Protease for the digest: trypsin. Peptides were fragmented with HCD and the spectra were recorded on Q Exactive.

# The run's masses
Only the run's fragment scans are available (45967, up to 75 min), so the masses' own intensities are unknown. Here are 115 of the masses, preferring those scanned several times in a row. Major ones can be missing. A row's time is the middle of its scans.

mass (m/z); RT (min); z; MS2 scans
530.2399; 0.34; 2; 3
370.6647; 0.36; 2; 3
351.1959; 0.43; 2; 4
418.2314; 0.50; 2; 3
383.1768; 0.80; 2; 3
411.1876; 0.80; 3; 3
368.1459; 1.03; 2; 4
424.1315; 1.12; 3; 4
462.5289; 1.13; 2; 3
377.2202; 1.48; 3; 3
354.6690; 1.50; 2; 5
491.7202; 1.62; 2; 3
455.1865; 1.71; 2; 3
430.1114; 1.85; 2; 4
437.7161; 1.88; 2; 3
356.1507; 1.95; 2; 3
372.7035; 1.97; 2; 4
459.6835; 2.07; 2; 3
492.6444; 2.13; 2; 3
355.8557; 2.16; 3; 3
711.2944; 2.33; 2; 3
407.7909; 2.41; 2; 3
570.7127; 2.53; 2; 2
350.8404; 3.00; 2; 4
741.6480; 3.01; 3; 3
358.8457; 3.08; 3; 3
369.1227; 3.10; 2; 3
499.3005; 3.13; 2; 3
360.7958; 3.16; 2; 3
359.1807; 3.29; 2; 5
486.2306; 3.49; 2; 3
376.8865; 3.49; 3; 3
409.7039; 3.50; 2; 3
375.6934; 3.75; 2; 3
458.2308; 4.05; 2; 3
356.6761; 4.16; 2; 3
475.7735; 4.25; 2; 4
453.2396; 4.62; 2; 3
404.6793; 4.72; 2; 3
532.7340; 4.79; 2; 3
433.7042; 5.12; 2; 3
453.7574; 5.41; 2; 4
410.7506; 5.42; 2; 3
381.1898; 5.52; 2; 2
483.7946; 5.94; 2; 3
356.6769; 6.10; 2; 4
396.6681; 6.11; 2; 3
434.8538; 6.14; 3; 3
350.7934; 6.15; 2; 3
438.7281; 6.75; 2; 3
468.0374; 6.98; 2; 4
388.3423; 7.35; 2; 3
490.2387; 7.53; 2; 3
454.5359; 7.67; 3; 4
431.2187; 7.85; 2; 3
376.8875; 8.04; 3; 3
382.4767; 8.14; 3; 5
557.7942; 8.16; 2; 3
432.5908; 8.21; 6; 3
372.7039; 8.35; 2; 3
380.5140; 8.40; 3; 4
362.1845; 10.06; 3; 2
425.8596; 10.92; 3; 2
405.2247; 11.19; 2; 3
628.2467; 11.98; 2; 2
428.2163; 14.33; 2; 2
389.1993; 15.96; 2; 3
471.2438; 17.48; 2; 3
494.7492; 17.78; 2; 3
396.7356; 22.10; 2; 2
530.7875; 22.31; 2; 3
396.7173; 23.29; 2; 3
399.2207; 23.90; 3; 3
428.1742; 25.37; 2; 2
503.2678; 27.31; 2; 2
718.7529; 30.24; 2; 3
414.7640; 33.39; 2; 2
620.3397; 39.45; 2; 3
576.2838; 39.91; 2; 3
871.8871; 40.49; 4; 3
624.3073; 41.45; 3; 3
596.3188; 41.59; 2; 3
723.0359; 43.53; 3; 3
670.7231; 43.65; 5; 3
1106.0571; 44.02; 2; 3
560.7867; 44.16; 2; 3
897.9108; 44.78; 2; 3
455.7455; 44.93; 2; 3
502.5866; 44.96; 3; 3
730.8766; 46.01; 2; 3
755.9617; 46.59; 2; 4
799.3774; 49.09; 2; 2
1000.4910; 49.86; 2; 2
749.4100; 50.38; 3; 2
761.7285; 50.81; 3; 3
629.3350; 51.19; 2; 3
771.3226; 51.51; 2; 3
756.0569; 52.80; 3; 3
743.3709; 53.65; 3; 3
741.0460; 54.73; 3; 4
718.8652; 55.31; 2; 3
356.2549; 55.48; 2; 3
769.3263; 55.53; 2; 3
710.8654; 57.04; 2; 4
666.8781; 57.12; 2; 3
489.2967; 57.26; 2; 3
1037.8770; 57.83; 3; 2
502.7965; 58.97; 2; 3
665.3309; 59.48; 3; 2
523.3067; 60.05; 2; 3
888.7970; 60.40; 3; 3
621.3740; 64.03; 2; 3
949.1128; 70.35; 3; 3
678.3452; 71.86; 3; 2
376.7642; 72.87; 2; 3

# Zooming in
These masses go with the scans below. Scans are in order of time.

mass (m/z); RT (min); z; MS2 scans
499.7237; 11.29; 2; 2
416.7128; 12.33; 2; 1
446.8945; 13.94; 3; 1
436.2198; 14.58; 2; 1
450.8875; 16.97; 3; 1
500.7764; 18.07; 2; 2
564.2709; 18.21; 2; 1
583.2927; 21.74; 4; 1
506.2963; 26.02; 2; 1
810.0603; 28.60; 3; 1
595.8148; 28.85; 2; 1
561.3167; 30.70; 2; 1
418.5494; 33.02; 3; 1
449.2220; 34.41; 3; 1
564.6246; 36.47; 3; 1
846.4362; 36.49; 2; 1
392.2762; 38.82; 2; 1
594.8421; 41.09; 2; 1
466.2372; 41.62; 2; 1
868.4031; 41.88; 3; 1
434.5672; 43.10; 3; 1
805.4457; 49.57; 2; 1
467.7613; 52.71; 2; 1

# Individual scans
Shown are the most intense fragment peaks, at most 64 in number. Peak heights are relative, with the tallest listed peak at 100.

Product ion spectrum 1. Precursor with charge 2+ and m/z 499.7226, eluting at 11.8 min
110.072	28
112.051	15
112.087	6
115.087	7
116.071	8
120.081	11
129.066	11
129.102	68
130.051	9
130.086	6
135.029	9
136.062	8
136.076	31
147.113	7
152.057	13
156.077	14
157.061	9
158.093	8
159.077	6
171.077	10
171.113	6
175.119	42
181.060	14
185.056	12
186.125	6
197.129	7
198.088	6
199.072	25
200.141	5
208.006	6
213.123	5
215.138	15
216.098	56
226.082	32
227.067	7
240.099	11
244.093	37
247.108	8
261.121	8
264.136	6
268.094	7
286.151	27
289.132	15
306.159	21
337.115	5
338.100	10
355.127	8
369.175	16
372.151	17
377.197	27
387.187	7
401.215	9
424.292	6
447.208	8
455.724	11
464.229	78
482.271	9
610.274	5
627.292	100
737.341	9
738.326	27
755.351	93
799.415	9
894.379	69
Peak assignments:
175.12	y1+
306.16	y2+
377.20	y3+
464.23	y4+
627.29	y5+
755.35	y6+
244.09	b2+
372.15	b3+
158.09	y1-NH3+
289.13	y2-NH3+
737.34	y6-H2O+
738.33	y6-NH3+
369.18	y6-H2O++
226.08	b2-H2O+
227.07	b2-NH3+
355.13	b3-NH3+
216.10	a2+
159.08	internal-SA
112.09	immonium R-NH3
136.08	immonium Y
Proposed sequence: NEQYSAMR - very high

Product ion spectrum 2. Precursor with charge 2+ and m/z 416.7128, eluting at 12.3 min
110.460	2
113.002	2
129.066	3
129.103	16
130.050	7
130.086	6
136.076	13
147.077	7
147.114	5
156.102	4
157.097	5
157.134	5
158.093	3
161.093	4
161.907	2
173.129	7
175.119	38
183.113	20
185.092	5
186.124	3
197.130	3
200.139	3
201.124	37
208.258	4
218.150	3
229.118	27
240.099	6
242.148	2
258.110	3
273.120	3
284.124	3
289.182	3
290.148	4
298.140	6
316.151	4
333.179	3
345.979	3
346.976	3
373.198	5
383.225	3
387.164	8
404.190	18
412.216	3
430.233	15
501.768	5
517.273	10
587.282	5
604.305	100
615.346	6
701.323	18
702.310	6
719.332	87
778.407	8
Peak assignments:
175.12	y1+
290.15	y2+
404.19	y3+
517.27	y4+
604.31	y5+
719.33	y6+
229.12	b2+
316.15	b3+
158.09	y1-NH3+
273.12	y2-NH3+
387.16	y3-NH3+
587.28	y5-NH3+
701.32	y6-H2O+
702.31	y6-NH3+
298.14	b3-H2O+
201.12	a2+
Proposed sequence: IDSLNDR - very high

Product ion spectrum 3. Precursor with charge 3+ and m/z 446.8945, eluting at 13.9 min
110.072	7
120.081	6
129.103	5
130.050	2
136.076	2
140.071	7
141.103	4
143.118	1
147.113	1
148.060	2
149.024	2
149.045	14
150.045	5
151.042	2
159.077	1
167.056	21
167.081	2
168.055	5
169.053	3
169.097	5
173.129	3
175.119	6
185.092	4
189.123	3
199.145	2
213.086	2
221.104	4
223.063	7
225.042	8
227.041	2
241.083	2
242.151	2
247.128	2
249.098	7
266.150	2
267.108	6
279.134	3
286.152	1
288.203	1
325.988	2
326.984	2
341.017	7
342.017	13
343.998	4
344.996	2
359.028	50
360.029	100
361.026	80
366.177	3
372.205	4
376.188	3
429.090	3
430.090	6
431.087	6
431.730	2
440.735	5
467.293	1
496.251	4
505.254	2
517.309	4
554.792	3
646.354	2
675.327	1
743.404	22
Peak assignments:
175.12	y1+
288.20	y2+
517.31	y4+
646.35	y5+
743.40	y6+
372.21	y6++
440.74	y7++
505.25	y8++
554.79	y9++
431.73	y7-H2O++
496.25	y8-H2O++
213.09	b2-H2O+
110.07	immonium H
Proposed sequence: ETVEHPETQLR - high

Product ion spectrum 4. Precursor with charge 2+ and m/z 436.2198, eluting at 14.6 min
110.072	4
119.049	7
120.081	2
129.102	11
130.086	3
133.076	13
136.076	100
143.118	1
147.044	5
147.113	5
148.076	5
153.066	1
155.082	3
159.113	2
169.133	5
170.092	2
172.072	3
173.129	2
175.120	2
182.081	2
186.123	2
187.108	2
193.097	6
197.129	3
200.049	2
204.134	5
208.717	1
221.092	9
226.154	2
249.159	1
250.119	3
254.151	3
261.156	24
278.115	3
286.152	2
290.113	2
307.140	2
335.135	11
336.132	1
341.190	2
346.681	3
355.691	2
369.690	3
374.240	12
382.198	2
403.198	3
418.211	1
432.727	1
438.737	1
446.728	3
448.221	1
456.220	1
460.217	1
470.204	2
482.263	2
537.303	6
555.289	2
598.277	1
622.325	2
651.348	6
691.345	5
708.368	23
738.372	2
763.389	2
Peak assignments:
147.11	y1+
204.13	y2+
261.16	y3+
374.24	y4+
537.30	y5+
651.35	y6+
708.37	y7+
221.09	b2+
335.14	b3+
129.10	y1-H2O+
130.09	y1-NH3+
186.12	y2-H2O+
187.11	y2-NH3+
691.35	y7-NH3+
193.10	a2+
307.14	a3+
172.07	internal-GN
250.12	internal-NY-CO
278.12	internal-NY
448.22	internal-GNYI
136.08	immonium Y
Proposed sequence: YGNYIGGK - very high

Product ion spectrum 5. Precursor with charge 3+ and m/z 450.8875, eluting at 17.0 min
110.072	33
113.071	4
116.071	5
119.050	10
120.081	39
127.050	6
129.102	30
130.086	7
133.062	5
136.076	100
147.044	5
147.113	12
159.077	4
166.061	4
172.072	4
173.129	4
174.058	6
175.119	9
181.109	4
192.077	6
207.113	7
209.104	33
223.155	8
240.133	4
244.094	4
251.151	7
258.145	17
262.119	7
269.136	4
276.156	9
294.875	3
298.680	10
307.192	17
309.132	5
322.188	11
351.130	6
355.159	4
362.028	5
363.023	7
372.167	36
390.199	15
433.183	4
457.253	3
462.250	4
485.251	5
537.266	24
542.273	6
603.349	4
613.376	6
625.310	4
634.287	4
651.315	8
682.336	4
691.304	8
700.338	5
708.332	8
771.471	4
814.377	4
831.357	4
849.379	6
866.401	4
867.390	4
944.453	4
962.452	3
Peak assignments:
147.11	y1+
276.16	y2+
390.20	y3+
537.27	y4+
269.14	y4++
651.32	y5+
708.33	y6+
866.40	y8+
372.17	b3+
485.25	b4+
542.27	b5+
700.34	b7+
814.38	b8+
129.10	y1-H2O+
130.09	y1-NH3+
258.15	y2-H2O+
634.29	y5-NH3+
691.30	y6-NH3+
849.38	y8-NH3+
962.45	y9-NH3+
625.31	b6-H2O+
682.34	b7-H2O+
207.11	a2+
457.25	a4+
159.08	internal-GT
172.07	internal-GN
181.11	internal-AH-CO
209.10	internal-AH
223.16	internal-HI-CO
244.09	internal-NE
251.15	internal-HI
262.12	internal-NF
322.19	internal-AHI
433.18	internal-GNFN
110.07	immonium H
120.08	immonium F
136.08	immonium Y
Proposed sequence: YAHIGTGNFNEK - very high

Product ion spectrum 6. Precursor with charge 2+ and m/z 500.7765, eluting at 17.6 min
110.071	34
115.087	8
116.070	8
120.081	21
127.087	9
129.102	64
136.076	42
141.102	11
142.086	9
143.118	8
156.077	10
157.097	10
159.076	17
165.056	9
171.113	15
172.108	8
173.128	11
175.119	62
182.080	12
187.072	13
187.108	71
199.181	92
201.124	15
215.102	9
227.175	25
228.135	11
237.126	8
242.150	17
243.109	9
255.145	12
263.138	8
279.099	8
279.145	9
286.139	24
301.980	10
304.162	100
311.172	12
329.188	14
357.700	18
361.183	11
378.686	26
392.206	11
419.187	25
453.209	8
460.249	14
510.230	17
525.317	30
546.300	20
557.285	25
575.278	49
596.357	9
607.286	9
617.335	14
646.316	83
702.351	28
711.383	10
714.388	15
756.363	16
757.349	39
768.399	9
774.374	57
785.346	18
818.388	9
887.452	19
Peak assignments:
175.12	y1+
304.16	y2+
419.19	y3+
575.28	y5+
646.32	y6+
774.37	y7+
887.45	y8+
227.18	b2+
756.36	y7-H2O+
757.35	y7-NH3+
378.69	y7-H2O++
199.18	a2+
129.10	internal-GV-CO
157.10	internal-GV
187.11	internal-VD-CO
215.10	internal-VD
228.14	internal-AGV
242.15	internal-LQ
Proposed sequence: ILQAGVDER - very high

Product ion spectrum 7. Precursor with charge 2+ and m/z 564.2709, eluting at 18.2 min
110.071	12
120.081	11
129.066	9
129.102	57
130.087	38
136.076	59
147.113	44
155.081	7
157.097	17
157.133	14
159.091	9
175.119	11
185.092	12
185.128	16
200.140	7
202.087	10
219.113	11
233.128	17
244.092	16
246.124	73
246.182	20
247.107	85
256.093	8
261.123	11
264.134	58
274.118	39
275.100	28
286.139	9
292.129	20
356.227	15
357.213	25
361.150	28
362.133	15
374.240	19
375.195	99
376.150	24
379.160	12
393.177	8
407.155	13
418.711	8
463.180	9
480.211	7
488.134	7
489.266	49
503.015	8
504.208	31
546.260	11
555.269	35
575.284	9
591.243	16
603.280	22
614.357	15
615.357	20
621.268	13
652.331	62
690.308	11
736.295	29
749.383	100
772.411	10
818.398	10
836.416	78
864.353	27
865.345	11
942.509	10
Peak assignments:
147.11	y1+
246.18	y2+
374.24	y3+
489.27	y4+
652.33	y5+
749.38	y6+
375.20	y6++
836.42	y7+
418.71	y7++
292.13	b2+
379.16	b3+
129.10	y1-H2O+
130.09	y1-NH3+
356.23	y3-H2O+
357.21	y3-NH3+
818.40	y7-H2O+
274.12	b2-H2O+
275.10	b2-NH3+
361.15	b3-H2O+
362.13	b3-NH3+
621.27	b5-H2O+
736.30	b6-H2O+
864.35	b7-H2O+
865.35	b7-NH3+
264.13	a2+
555.27	precursor-H2O++
157.10	internal-SP-CO
185.09	internal-SP
233.13	internal-PY-CO
244.09	internal-DQ
261.12	internal-PY
376.15	internal-PYD
407.16	internal-YDQ
463.18	internal-SPYD
504.21	internal-PYDQ
603.28	internal-PYDQV
136.08	immonium Y
Proposed sequence: QYSPYDQVK - very high

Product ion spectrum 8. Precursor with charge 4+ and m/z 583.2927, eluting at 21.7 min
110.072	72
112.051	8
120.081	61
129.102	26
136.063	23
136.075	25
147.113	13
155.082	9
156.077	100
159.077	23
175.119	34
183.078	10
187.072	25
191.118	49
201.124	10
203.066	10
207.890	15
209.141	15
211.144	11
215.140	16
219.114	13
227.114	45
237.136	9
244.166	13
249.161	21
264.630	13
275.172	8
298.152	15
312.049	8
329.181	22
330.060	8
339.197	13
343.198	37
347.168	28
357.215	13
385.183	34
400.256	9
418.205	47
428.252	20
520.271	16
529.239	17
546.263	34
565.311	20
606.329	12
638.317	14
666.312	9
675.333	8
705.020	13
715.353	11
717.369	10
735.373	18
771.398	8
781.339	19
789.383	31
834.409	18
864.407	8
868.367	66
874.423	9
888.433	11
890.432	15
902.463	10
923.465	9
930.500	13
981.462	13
Peak assignments:
175.12	y1+
347.17	y3+
546.26	y5+
789.38	y8+
902.46	y9+
520.27	y10++
888.43	y17++
219.11	b2+
418.21	b4+
771.40	b14++
638.32	b18+++
529.24	y5-NH3+
264.63	y5-H2O++
834.41	b16-H2O++
191.12	a2+
357.22	internal-IGSV
110.07	immonium H
120.08	immonium F
Proposed sequence: AFAQHGLTDNVHHIGSVQAGDR - high
Another precursor seems to contribute: GEISDEDFAGK, 2+, precursor 584.26. Ions: y1+ 147.11, b2+ 187.07, y3+ 275.17, y6+ 666.31, y7+ 781.34, y8+ 868.37

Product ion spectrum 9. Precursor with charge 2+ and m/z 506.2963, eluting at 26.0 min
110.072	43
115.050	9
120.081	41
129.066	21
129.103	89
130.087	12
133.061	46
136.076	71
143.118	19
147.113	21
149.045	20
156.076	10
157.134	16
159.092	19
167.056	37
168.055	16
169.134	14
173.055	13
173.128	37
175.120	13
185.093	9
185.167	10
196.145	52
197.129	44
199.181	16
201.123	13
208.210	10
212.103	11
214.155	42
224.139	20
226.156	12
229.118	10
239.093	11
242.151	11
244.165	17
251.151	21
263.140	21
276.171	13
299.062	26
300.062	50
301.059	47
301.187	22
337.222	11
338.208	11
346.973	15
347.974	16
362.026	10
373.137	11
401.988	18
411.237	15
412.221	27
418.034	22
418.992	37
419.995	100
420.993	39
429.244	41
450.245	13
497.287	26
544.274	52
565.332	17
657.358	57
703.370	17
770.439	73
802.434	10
Peak assignments:
147.11	y1+
244.17	y2+
301.19	y3+
429.24	y4+
544.27	y5+
657.36	y6+
770.44	y7+
242.15	b2+
129.10	y1-H2O+
130.09	y1-NH3+
226.16	y2-H2O+
411.24	y4-H2O+
412.22	y4-NH3+
224.14	b2-H2O+
337.22	b3-H2O+
338.21	b3-NH3+
565.33	b5-H2O+
214.16	a2+
497.29	precursor-H2O++
Proposed sequence: QILLDQGPK - very high

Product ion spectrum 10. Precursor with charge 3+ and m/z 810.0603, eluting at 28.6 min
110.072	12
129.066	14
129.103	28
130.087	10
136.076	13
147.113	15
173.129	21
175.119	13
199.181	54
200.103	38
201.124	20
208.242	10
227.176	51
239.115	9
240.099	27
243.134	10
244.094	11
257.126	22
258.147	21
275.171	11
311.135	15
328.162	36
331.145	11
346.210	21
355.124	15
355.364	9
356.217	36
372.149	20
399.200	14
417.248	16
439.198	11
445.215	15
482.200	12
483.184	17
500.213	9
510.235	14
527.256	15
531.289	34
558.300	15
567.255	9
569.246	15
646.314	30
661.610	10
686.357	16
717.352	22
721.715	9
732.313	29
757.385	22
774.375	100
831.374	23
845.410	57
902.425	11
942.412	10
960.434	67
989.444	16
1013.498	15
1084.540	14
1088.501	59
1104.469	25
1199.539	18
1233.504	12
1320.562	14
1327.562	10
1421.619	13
Peak assignments:
147.11	y1+
275.17	y2+
346.21	y3+
417.25	y4+
531.29	y5+
646.31	y6+
717.35	y7+
774.38	y8+
845.41	y9+
960.43	y10+
1088.50	y12+
227.18	b2+
356.22	b3+
558.30	b5+
686.36	b6+
757.39	b7+
1013.50	b9+
1084.54	b10+
129.10	y1-H2O+
130.09	y1-NH3+
258.15	y2-NH3+
942.41	y10-H2O+
1199.54	y13-NH3+
1327.56	y14-NH3+
199.18	a2+
129.07	internal-GA
200.10	internal-AQ
243.13	internal-LE
244.09	internal-GAD
257.13	internal-QQ
328.16	internal-QAQ
331.15	internal-MAQ
372.15	internal-QGAD
399.20	internal-AQAQ
445.22	internal-LEMA
Proposed sequence: LLEMAQAQQAQQGADAGADNAAQK - very high

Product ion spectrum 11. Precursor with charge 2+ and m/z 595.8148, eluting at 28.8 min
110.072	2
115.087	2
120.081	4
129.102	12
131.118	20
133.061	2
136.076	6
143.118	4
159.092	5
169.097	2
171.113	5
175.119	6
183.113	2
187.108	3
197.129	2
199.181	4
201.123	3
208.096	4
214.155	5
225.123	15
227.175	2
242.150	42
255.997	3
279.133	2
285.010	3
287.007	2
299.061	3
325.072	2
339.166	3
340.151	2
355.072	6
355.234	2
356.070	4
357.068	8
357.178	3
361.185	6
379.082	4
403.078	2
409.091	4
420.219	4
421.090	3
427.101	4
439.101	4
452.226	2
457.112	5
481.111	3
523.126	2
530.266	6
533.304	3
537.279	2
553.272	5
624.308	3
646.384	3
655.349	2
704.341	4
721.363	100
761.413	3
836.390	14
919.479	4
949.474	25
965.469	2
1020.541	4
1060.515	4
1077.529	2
Peak assignments:
175.12	y1+
452.23	y3+
553.27	y4+
624.31	y5+
721.36	y6+
361.19	y6++
836.39	y7+
949.47	y8+
1077.53	y9+
242.15	b2+
355.23	b3+
704.34	y6-NH3+
1060.52	y9-NH3+
530.27	y9-H2O++
225.12	b2-NH3+
214.16	a2+
169.10	internal-PA
357.18	internal-QLD
136.08	immonium Y
Proposed sequence: IQLDPATYNR - very high

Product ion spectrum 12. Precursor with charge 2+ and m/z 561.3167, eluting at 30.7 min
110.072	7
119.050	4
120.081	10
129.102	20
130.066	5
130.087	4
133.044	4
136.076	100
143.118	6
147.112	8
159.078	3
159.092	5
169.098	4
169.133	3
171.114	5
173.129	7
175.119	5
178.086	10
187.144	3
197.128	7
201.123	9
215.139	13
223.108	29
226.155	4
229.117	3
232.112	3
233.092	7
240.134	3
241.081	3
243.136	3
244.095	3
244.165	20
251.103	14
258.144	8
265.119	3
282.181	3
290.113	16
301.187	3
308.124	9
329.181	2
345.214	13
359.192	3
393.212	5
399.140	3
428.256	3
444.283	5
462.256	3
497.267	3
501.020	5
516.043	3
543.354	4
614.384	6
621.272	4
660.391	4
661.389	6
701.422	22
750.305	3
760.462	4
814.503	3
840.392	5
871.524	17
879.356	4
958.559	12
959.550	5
Peak assignments:
147.11	y1+
244.17	y2+
345.21	y3+
444.28	y4+
543.35	y5+
614.38	y6+
701.42	y7+
814.50	y8+
871.52	y9+
958.56	y10+
251.10	b2+
308.12	b3+
129.10	y1-H2O+
130.09	y1-NH3+
226.16	y2-H2O+
233.09	b2-H2O+
290.11	b3-H2O+
223.11	a2+
143.12	internal-GL-CO
159.08	internal-SA
171.11	internal-GL
173.13	internal-LS-CO
201.12	internal-LS
240.13	internal-SGL-H2O
258.14	internal-SGL
329.18	internal-GLSA
136.08	immonium Y
Proposed sequence: YSGLSAVVTPK - very high

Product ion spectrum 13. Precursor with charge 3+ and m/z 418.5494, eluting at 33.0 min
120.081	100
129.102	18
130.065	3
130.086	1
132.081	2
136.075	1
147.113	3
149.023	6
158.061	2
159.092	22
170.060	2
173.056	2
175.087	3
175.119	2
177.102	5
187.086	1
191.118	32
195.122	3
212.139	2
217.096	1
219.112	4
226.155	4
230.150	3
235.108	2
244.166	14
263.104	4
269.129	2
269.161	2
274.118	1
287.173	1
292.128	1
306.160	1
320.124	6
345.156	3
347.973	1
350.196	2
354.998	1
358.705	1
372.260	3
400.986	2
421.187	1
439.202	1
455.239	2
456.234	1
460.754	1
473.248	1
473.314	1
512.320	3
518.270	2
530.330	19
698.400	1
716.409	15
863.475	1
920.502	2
Peak assignments:
147.11	y1+
244.17	y2+
372.26	y3+
473.31	y4+
530.33	y5+
716.41	y6+
358.71	y6++
863.48	y7+
920.50	y8+
460.75	y8++
518.27	y9++
219.11	b2+
129.10	y1-H2O+
130.09	y1-NH3+
226.16	y2-H2O+
512.32	y5-H2O+
698.40	y6-H2O+
350.20	y6-NH3++
191.12	a2+
173.06	internal-DG
212.14	internal-TK-H2O
230.15	internal-TK
235.11	internal-FD-CO
263.10	internal-FD
269.16	internal-GTK-H2O
287.17	internal-GTK
320.12	internal-FDG
345.16	internal-WGT
473.25	internal-WGTK
120.08	immonium F
159.09	immonium W
Proposed sequence: AFDGFWGTKPK - very high

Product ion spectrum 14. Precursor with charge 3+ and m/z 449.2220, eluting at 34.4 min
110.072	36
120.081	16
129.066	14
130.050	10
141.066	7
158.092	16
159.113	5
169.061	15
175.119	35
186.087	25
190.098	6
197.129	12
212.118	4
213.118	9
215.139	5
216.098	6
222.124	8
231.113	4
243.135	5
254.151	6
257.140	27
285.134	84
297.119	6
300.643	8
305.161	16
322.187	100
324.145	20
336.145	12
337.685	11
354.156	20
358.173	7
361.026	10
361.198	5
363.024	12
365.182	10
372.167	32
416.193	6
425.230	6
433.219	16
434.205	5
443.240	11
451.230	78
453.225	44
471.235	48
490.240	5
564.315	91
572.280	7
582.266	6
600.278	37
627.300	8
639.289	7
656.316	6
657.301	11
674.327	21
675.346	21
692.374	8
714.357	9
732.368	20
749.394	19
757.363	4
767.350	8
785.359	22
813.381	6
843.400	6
Peak assignments:
175.12	y1+
361.20	y2+
490.24	y3+
627.30	y4+
813.38	y5+
158.09	y1-NH3+
159.11	a2+
110.07	immonium H
120.08	immonium F
Proposed sequence: VSQAFWHEWR - high

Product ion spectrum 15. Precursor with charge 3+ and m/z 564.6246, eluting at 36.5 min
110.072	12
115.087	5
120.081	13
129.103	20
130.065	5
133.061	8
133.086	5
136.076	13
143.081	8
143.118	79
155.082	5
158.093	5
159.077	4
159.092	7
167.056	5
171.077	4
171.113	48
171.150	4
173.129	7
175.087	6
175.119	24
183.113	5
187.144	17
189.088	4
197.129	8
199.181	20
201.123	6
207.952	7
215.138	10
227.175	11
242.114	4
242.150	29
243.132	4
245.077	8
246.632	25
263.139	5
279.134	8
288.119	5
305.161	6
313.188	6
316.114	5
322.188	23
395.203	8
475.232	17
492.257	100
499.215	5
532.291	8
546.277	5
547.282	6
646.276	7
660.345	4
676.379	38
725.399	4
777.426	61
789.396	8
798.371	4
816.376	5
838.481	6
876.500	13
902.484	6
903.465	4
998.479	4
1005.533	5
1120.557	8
Peak assignments:
175.12	y1+
395.20	y3+
492.26	y4+
246.63	y4++
676.38	y6+
777.43	y7+
876.50	y8+
1005.53	y9+
1120.56	y10+
171.11	b2+
242.15	b3+
313.19	b4+
816.38	b9+
158.09	y1-NH3+
475.23	y4-NH3+
798.37	b9-H2O+
998.48	b11-H2O+
143.12	a2+
115.09	internal-AA-CO
143.08	internal-AA
155.08	internal-PG
159.08	internal-AS
171.08	internal-ST-H2O
173.13	internal-VT-CO
183.11	internal-VT-H2O
187.14	internal-TI-CO
189.09	internal-ST
197.13	internal-TI-H2O
201.12	internal-VT
215.14	internal-TI
245.08	internal-DE
288.12	internal-TAD
316.11	internal-ADE
136.08	immonium Y
Proposed sequence: GIAASTADEVTIAPGYR - very high

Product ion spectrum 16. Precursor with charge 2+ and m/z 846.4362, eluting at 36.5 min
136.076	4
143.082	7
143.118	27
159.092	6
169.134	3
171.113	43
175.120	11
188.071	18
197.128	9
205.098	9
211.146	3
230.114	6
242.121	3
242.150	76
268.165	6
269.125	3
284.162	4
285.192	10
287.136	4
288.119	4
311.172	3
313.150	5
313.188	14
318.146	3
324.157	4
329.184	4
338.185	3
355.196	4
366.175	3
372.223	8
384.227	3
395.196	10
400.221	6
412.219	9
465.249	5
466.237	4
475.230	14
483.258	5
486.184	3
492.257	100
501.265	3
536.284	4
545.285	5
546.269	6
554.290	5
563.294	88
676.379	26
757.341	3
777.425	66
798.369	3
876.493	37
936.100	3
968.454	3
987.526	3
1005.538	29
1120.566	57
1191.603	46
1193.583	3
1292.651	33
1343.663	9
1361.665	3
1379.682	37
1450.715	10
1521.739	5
The same neutral mass as scan 15, in a different charge state and at about the same time. Recurring here: scan 15's b4+, y1+, y4+, y6+, y7+, y8+, y9+ and y10+.
Peak assignments:
175.12	y1+
338.19	y2+
492.26	y4+
563.29	y5+
676.38	y6+
777.43	y7+
876.49	y8+
1005.54	y9+
1120.57	y10+
1191.60	y11+
1292.65	y12+
1379.68	y13+
1450.72	y14+
171.11	b2+
242.15	b3+
313.19	b4+
400.22	b5+
501.27	b6+
475.23	y4-NH3+
546.27	y5-NH3+
987.53	y9-H2O+
1361.67	y13-H2O+
483.26	b6-H2O+
554.29	b7-H2O+
798.37	b9-H2O+
143.12	a2+
285.19	a4+
372.22	a5+
143.08	internal-AA
230.11	internal-AAS
288.12	internal-TAD
318.15	internal-PGY
136.08	immonium Y
Proposed sequence: GIAASTADEVTIAPGYR - very high

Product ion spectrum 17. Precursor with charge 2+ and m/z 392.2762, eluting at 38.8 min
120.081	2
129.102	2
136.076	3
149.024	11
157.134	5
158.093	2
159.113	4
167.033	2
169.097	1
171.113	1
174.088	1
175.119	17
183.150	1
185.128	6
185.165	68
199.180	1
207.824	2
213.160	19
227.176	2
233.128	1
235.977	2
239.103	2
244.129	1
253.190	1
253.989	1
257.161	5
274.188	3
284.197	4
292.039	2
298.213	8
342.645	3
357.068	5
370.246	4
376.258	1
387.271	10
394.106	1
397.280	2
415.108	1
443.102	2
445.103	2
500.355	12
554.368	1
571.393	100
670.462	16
Peak assignments:
175.12	y1+
274.19	y2+
387.27	y3+
500.36	y4+
571.39	y5+
670.46	y6+
213.16	b2+
284.20	b3+
397.28	b4+
158.09	y1-NH3+
257.16	y2-NH3+
370.25	y3-NH3+
554.37	y5-NH3+
185.17	a2+
157.13	internal-AL-CO
171.11	internal-VA
185.13	internal-AL
199.18	internal-LL-CO
227.18	internal-LL
298.21	internal-ALL
Proposed sequence: LVALLVR - very high

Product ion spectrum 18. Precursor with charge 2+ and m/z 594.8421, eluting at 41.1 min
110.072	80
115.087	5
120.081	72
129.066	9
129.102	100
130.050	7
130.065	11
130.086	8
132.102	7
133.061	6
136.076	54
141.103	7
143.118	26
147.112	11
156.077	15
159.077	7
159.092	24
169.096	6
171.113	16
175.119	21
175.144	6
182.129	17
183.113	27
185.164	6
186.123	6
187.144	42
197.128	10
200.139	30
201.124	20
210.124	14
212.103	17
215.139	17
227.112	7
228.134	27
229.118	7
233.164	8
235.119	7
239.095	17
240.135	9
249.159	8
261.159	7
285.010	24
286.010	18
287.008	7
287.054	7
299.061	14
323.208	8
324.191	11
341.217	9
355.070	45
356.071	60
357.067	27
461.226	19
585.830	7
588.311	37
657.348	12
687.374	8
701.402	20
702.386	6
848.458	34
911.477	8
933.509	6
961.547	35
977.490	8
Peak assignments:
175.12	y1+
588.31	y5+
848.46	y7+
961.55	y8+
228.13	b2+
341.22	b3+
210.12	b2-H2O+
323.21	b3-H2O+
324.19	b3-NH3+
200.14	a2+
585.83	precursor-H2O++
120.08	immonium F
Proposed sequence: QVIFLGQVER - very high

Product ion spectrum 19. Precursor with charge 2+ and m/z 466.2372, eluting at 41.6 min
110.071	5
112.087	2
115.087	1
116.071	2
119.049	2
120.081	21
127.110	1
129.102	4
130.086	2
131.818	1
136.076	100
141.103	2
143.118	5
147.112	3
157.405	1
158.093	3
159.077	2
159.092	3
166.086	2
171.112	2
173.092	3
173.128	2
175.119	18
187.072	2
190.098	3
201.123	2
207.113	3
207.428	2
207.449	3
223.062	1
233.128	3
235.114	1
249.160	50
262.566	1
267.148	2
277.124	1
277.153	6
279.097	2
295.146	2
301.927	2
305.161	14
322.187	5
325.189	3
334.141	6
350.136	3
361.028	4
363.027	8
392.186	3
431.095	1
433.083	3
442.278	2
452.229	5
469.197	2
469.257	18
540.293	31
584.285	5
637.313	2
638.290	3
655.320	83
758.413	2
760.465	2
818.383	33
Peak assignments:
175.12	y1+
322.19	y2+
469.26	y3+
540.29	y4+
655.32	y5+
818.38	y6+
277.15	b2+
392.19	b3+
158.09	y1-NH3+
305.16	y2-NH3+
452.23	y3-NH3+
637.31	y5-H2O+
638.29	y5-NH3+
249.16	a2+
159.08	internal-DA-CO
187.07	internal-DA
267.15	internal-FF-CO
279.10	internal-YD
295.15	internal-FF
334.14	internal-DAF
350.14	internal-YDA
112.09	immonium R-NH3
120.08	immonium F
136.08	immonium Y
Proposed sequence: LYDAFFR - very high

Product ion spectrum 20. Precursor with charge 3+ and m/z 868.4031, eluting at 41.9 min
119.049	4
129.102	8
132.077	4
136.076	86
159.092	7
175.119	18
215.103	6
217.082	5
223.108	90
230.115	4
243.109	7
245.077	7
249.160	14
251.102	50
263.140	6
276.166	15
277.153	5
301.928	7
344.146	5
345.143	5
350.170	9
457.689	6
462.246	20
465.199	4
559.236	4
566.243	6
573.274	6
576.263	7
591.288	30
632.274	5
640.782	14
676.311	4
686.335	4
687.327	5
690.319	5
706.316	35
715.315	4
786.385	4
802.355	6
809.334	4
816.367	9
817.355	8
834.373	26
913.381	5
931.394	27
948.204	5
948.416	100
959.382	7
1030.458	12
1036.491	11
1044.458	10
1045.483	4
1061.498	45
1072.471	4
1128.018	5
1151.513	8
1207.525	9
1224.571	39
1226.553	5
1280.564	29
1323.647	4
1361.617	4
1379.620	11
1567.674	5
Peak assignments:
175.12	y1+
276.17	y2+
462.25	y3+
591.29	y4+
706.32	y5+
834.37	y6+
948.42	y7+
1061.50	y8+
1224.57	y9+
251.10	b2+
350.17	b3+
465.20	b4+
566.24	b5+
809.33	b7+
1036.49	b9+
1151.51	b10+
576.26	b10++
1280.56	b11+
640.78	b11++
1379.62	b12+
690.32	b12++
573.27	y4-H2O+
345.14	y5-NH3++
816.37	y6-H2O+
817.36	y6-NH3+
931.39	y7-NH3+
1207.53	y9-NH3+
632.27	b11-NH3++
1361.62	b12-H2O+
223.11	a2+
215.10	internal-VD
217.08	internal-DT
230.12	internal-TQ
243.11	internal-NQ
245.08	internal-DE
249.16	internal-YL-CO
263.14	internal-YV
277.15	internal-YL
344.15	internal-VDE
136.08	immonium Y
159.09	immonium W
Proposed sequence: SYVDTQDKVDEVYLNQDEWTR - very high

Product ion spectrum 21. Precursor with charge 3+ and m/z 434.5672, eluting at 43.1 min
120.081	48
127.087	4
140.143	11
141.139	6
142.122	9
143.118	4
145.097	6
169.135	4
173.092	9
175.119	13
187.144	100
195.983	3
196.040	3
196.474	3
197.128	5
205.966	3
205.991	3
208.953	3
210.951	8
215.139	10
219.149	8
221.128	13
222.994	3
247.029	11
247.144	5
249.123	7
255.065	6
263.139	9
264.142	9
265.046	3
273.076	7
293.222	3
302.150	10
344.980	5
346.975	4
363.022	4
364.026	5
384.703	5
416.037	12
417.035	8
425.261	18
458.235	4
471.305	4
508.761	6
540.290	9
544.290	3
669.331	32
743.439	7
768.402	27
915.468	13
Peak assignments:
175.12	y1+
425.26	y3+
540.29	y4+
669.33	y5+
768.40	y6+
384.70	y6++
915.47	y7+
458.24	y7++
508.76	y8++
215.14	b2+
197.13	b2-H2O+
187.14	a2+
145.10	internal-AT-CO
173.09	internal-AT
219.15	internal-FV-CO
221.13	internal-TF-CO
247.14	internal-FV
249.12	internal-TF
120.08	immonium F
Proposed sequence: TIATFVEDHLR - very high

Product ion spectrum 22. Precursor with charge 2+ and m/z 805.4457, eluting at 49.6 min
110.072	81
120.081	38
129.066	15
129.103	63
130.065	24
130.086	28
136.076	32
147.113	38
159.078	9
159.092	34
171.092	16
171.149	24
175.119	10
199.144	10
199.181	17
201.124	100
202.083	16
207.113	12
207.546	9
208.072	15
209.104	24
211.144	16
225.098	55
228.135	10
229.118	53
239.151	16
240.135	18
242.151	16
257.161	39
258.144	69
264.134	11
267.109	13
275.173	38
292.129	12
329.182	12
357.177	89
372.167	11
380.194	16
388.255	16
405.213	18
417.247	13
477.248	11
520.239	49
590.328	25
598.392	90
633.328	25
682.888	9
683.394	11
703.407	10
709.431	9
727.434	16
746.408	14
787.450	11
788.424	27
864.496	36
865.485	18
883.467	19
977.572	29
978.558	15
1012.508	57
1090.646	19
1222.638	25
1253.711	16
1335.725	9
Peak assignments:
147.11	y1+
275.17	y2+
388.26	y3+
598.39	y5+
727.43	y6+
864.50	y7+
977.57	y8+
229.12	b2+
357.18	b3+
520.24	b4+
633.33	b5+
746.41	b6+
883.47	b7+
1012.51	b8+
1222.64	b10+
1335.73	b11+
129.10	y1-H2O+
130.09	y1-NH3+
257.16	y2-H2O+
258.14	y2-NH3+
709.43	y6-H2O+
682.89	y11-NH3++
201.12	a2+
329.18	a3+
211.14	internal-PL
242.15	internal-IQ
264.13	internal-QY-CO
267.11	internal-HE
292.13	internal-QY
380.19	internal-LHE
405.21	internal-IQY
477.25	internal-LHEP
110.07	immonium H
136.08	immonium Y
683.39	y11-NH3++ isotope
Proposed sequence: DIQYLLHEPLIQK - high

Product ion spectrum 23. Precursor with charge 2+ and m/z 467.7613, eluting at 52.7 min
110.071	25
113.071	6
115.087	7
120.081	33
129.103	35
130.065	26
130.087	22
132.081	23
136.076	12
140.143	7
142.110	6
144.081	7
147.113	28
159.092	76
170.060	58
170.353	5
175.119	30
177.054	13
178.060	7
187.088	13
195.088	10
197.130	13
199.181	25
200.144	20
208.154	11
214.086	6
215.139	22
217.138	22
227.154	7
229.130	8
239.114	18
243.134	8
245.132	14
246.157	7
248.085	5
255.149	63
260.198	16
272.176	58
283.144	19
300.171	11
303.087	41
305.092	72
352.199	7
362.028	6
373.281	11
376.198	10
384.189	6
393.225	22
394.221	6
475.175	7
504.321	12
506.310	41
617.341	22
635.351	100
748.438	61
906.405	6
Peak assignments:
175.12	y1+
246.16	y2+
393.23	y3+
506.31	y4+
635.35	y5+
748.44	y6+
300.17	b2+
229.13	y2-NH3+
376.20	y3-NH3+
617.34	y5-H2O+
272.18	a2+
120.08	immonium F
159.09	immonium W
Proposed sequence: WLELFAR - very high

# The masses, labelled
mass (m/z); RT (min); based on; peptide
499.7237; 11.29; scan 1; NEQYSAMR
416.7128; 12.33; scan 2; IDSLNDR
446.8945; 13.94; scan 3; ETVEHPETQLR
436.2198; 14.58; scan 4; YGNYIGGK
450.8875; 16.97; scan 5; YAHIGTGNFNEK
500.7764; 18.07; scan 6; ILQAGVDER
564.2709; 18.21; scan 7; QYSPYDQVK
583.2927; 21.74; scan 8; AFAQHGLTDNVHHIGSVQAGDR
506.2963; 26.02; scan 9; QILLDQGPK
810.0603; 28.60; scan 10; LLEMAQAQQAQQGADAGADNAAQK
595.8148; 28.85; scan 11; IQLDPATYNR
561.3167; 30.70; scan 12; YSGLSAVVTPK
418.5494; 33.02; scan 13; AFDGFWGTKPK
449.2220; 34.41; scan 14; VSQAFWHEWR
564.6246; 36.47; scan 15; GIAASTADEVTIAPGYR
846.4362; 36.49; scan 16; GIAASTADEVTIAPGYR
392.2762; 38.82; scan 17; LVALLVR
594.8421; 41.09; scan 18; QVIFLGQVER
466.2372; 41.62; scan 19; LYDAFFR
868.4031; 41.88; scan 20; SYVDTQDKVDEVYLNQDEWTR
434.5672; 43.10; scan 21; TIATFVEDHLR
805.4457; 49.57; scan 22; DIQYLLHEPLIQK
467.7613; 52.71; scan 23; WLELFAR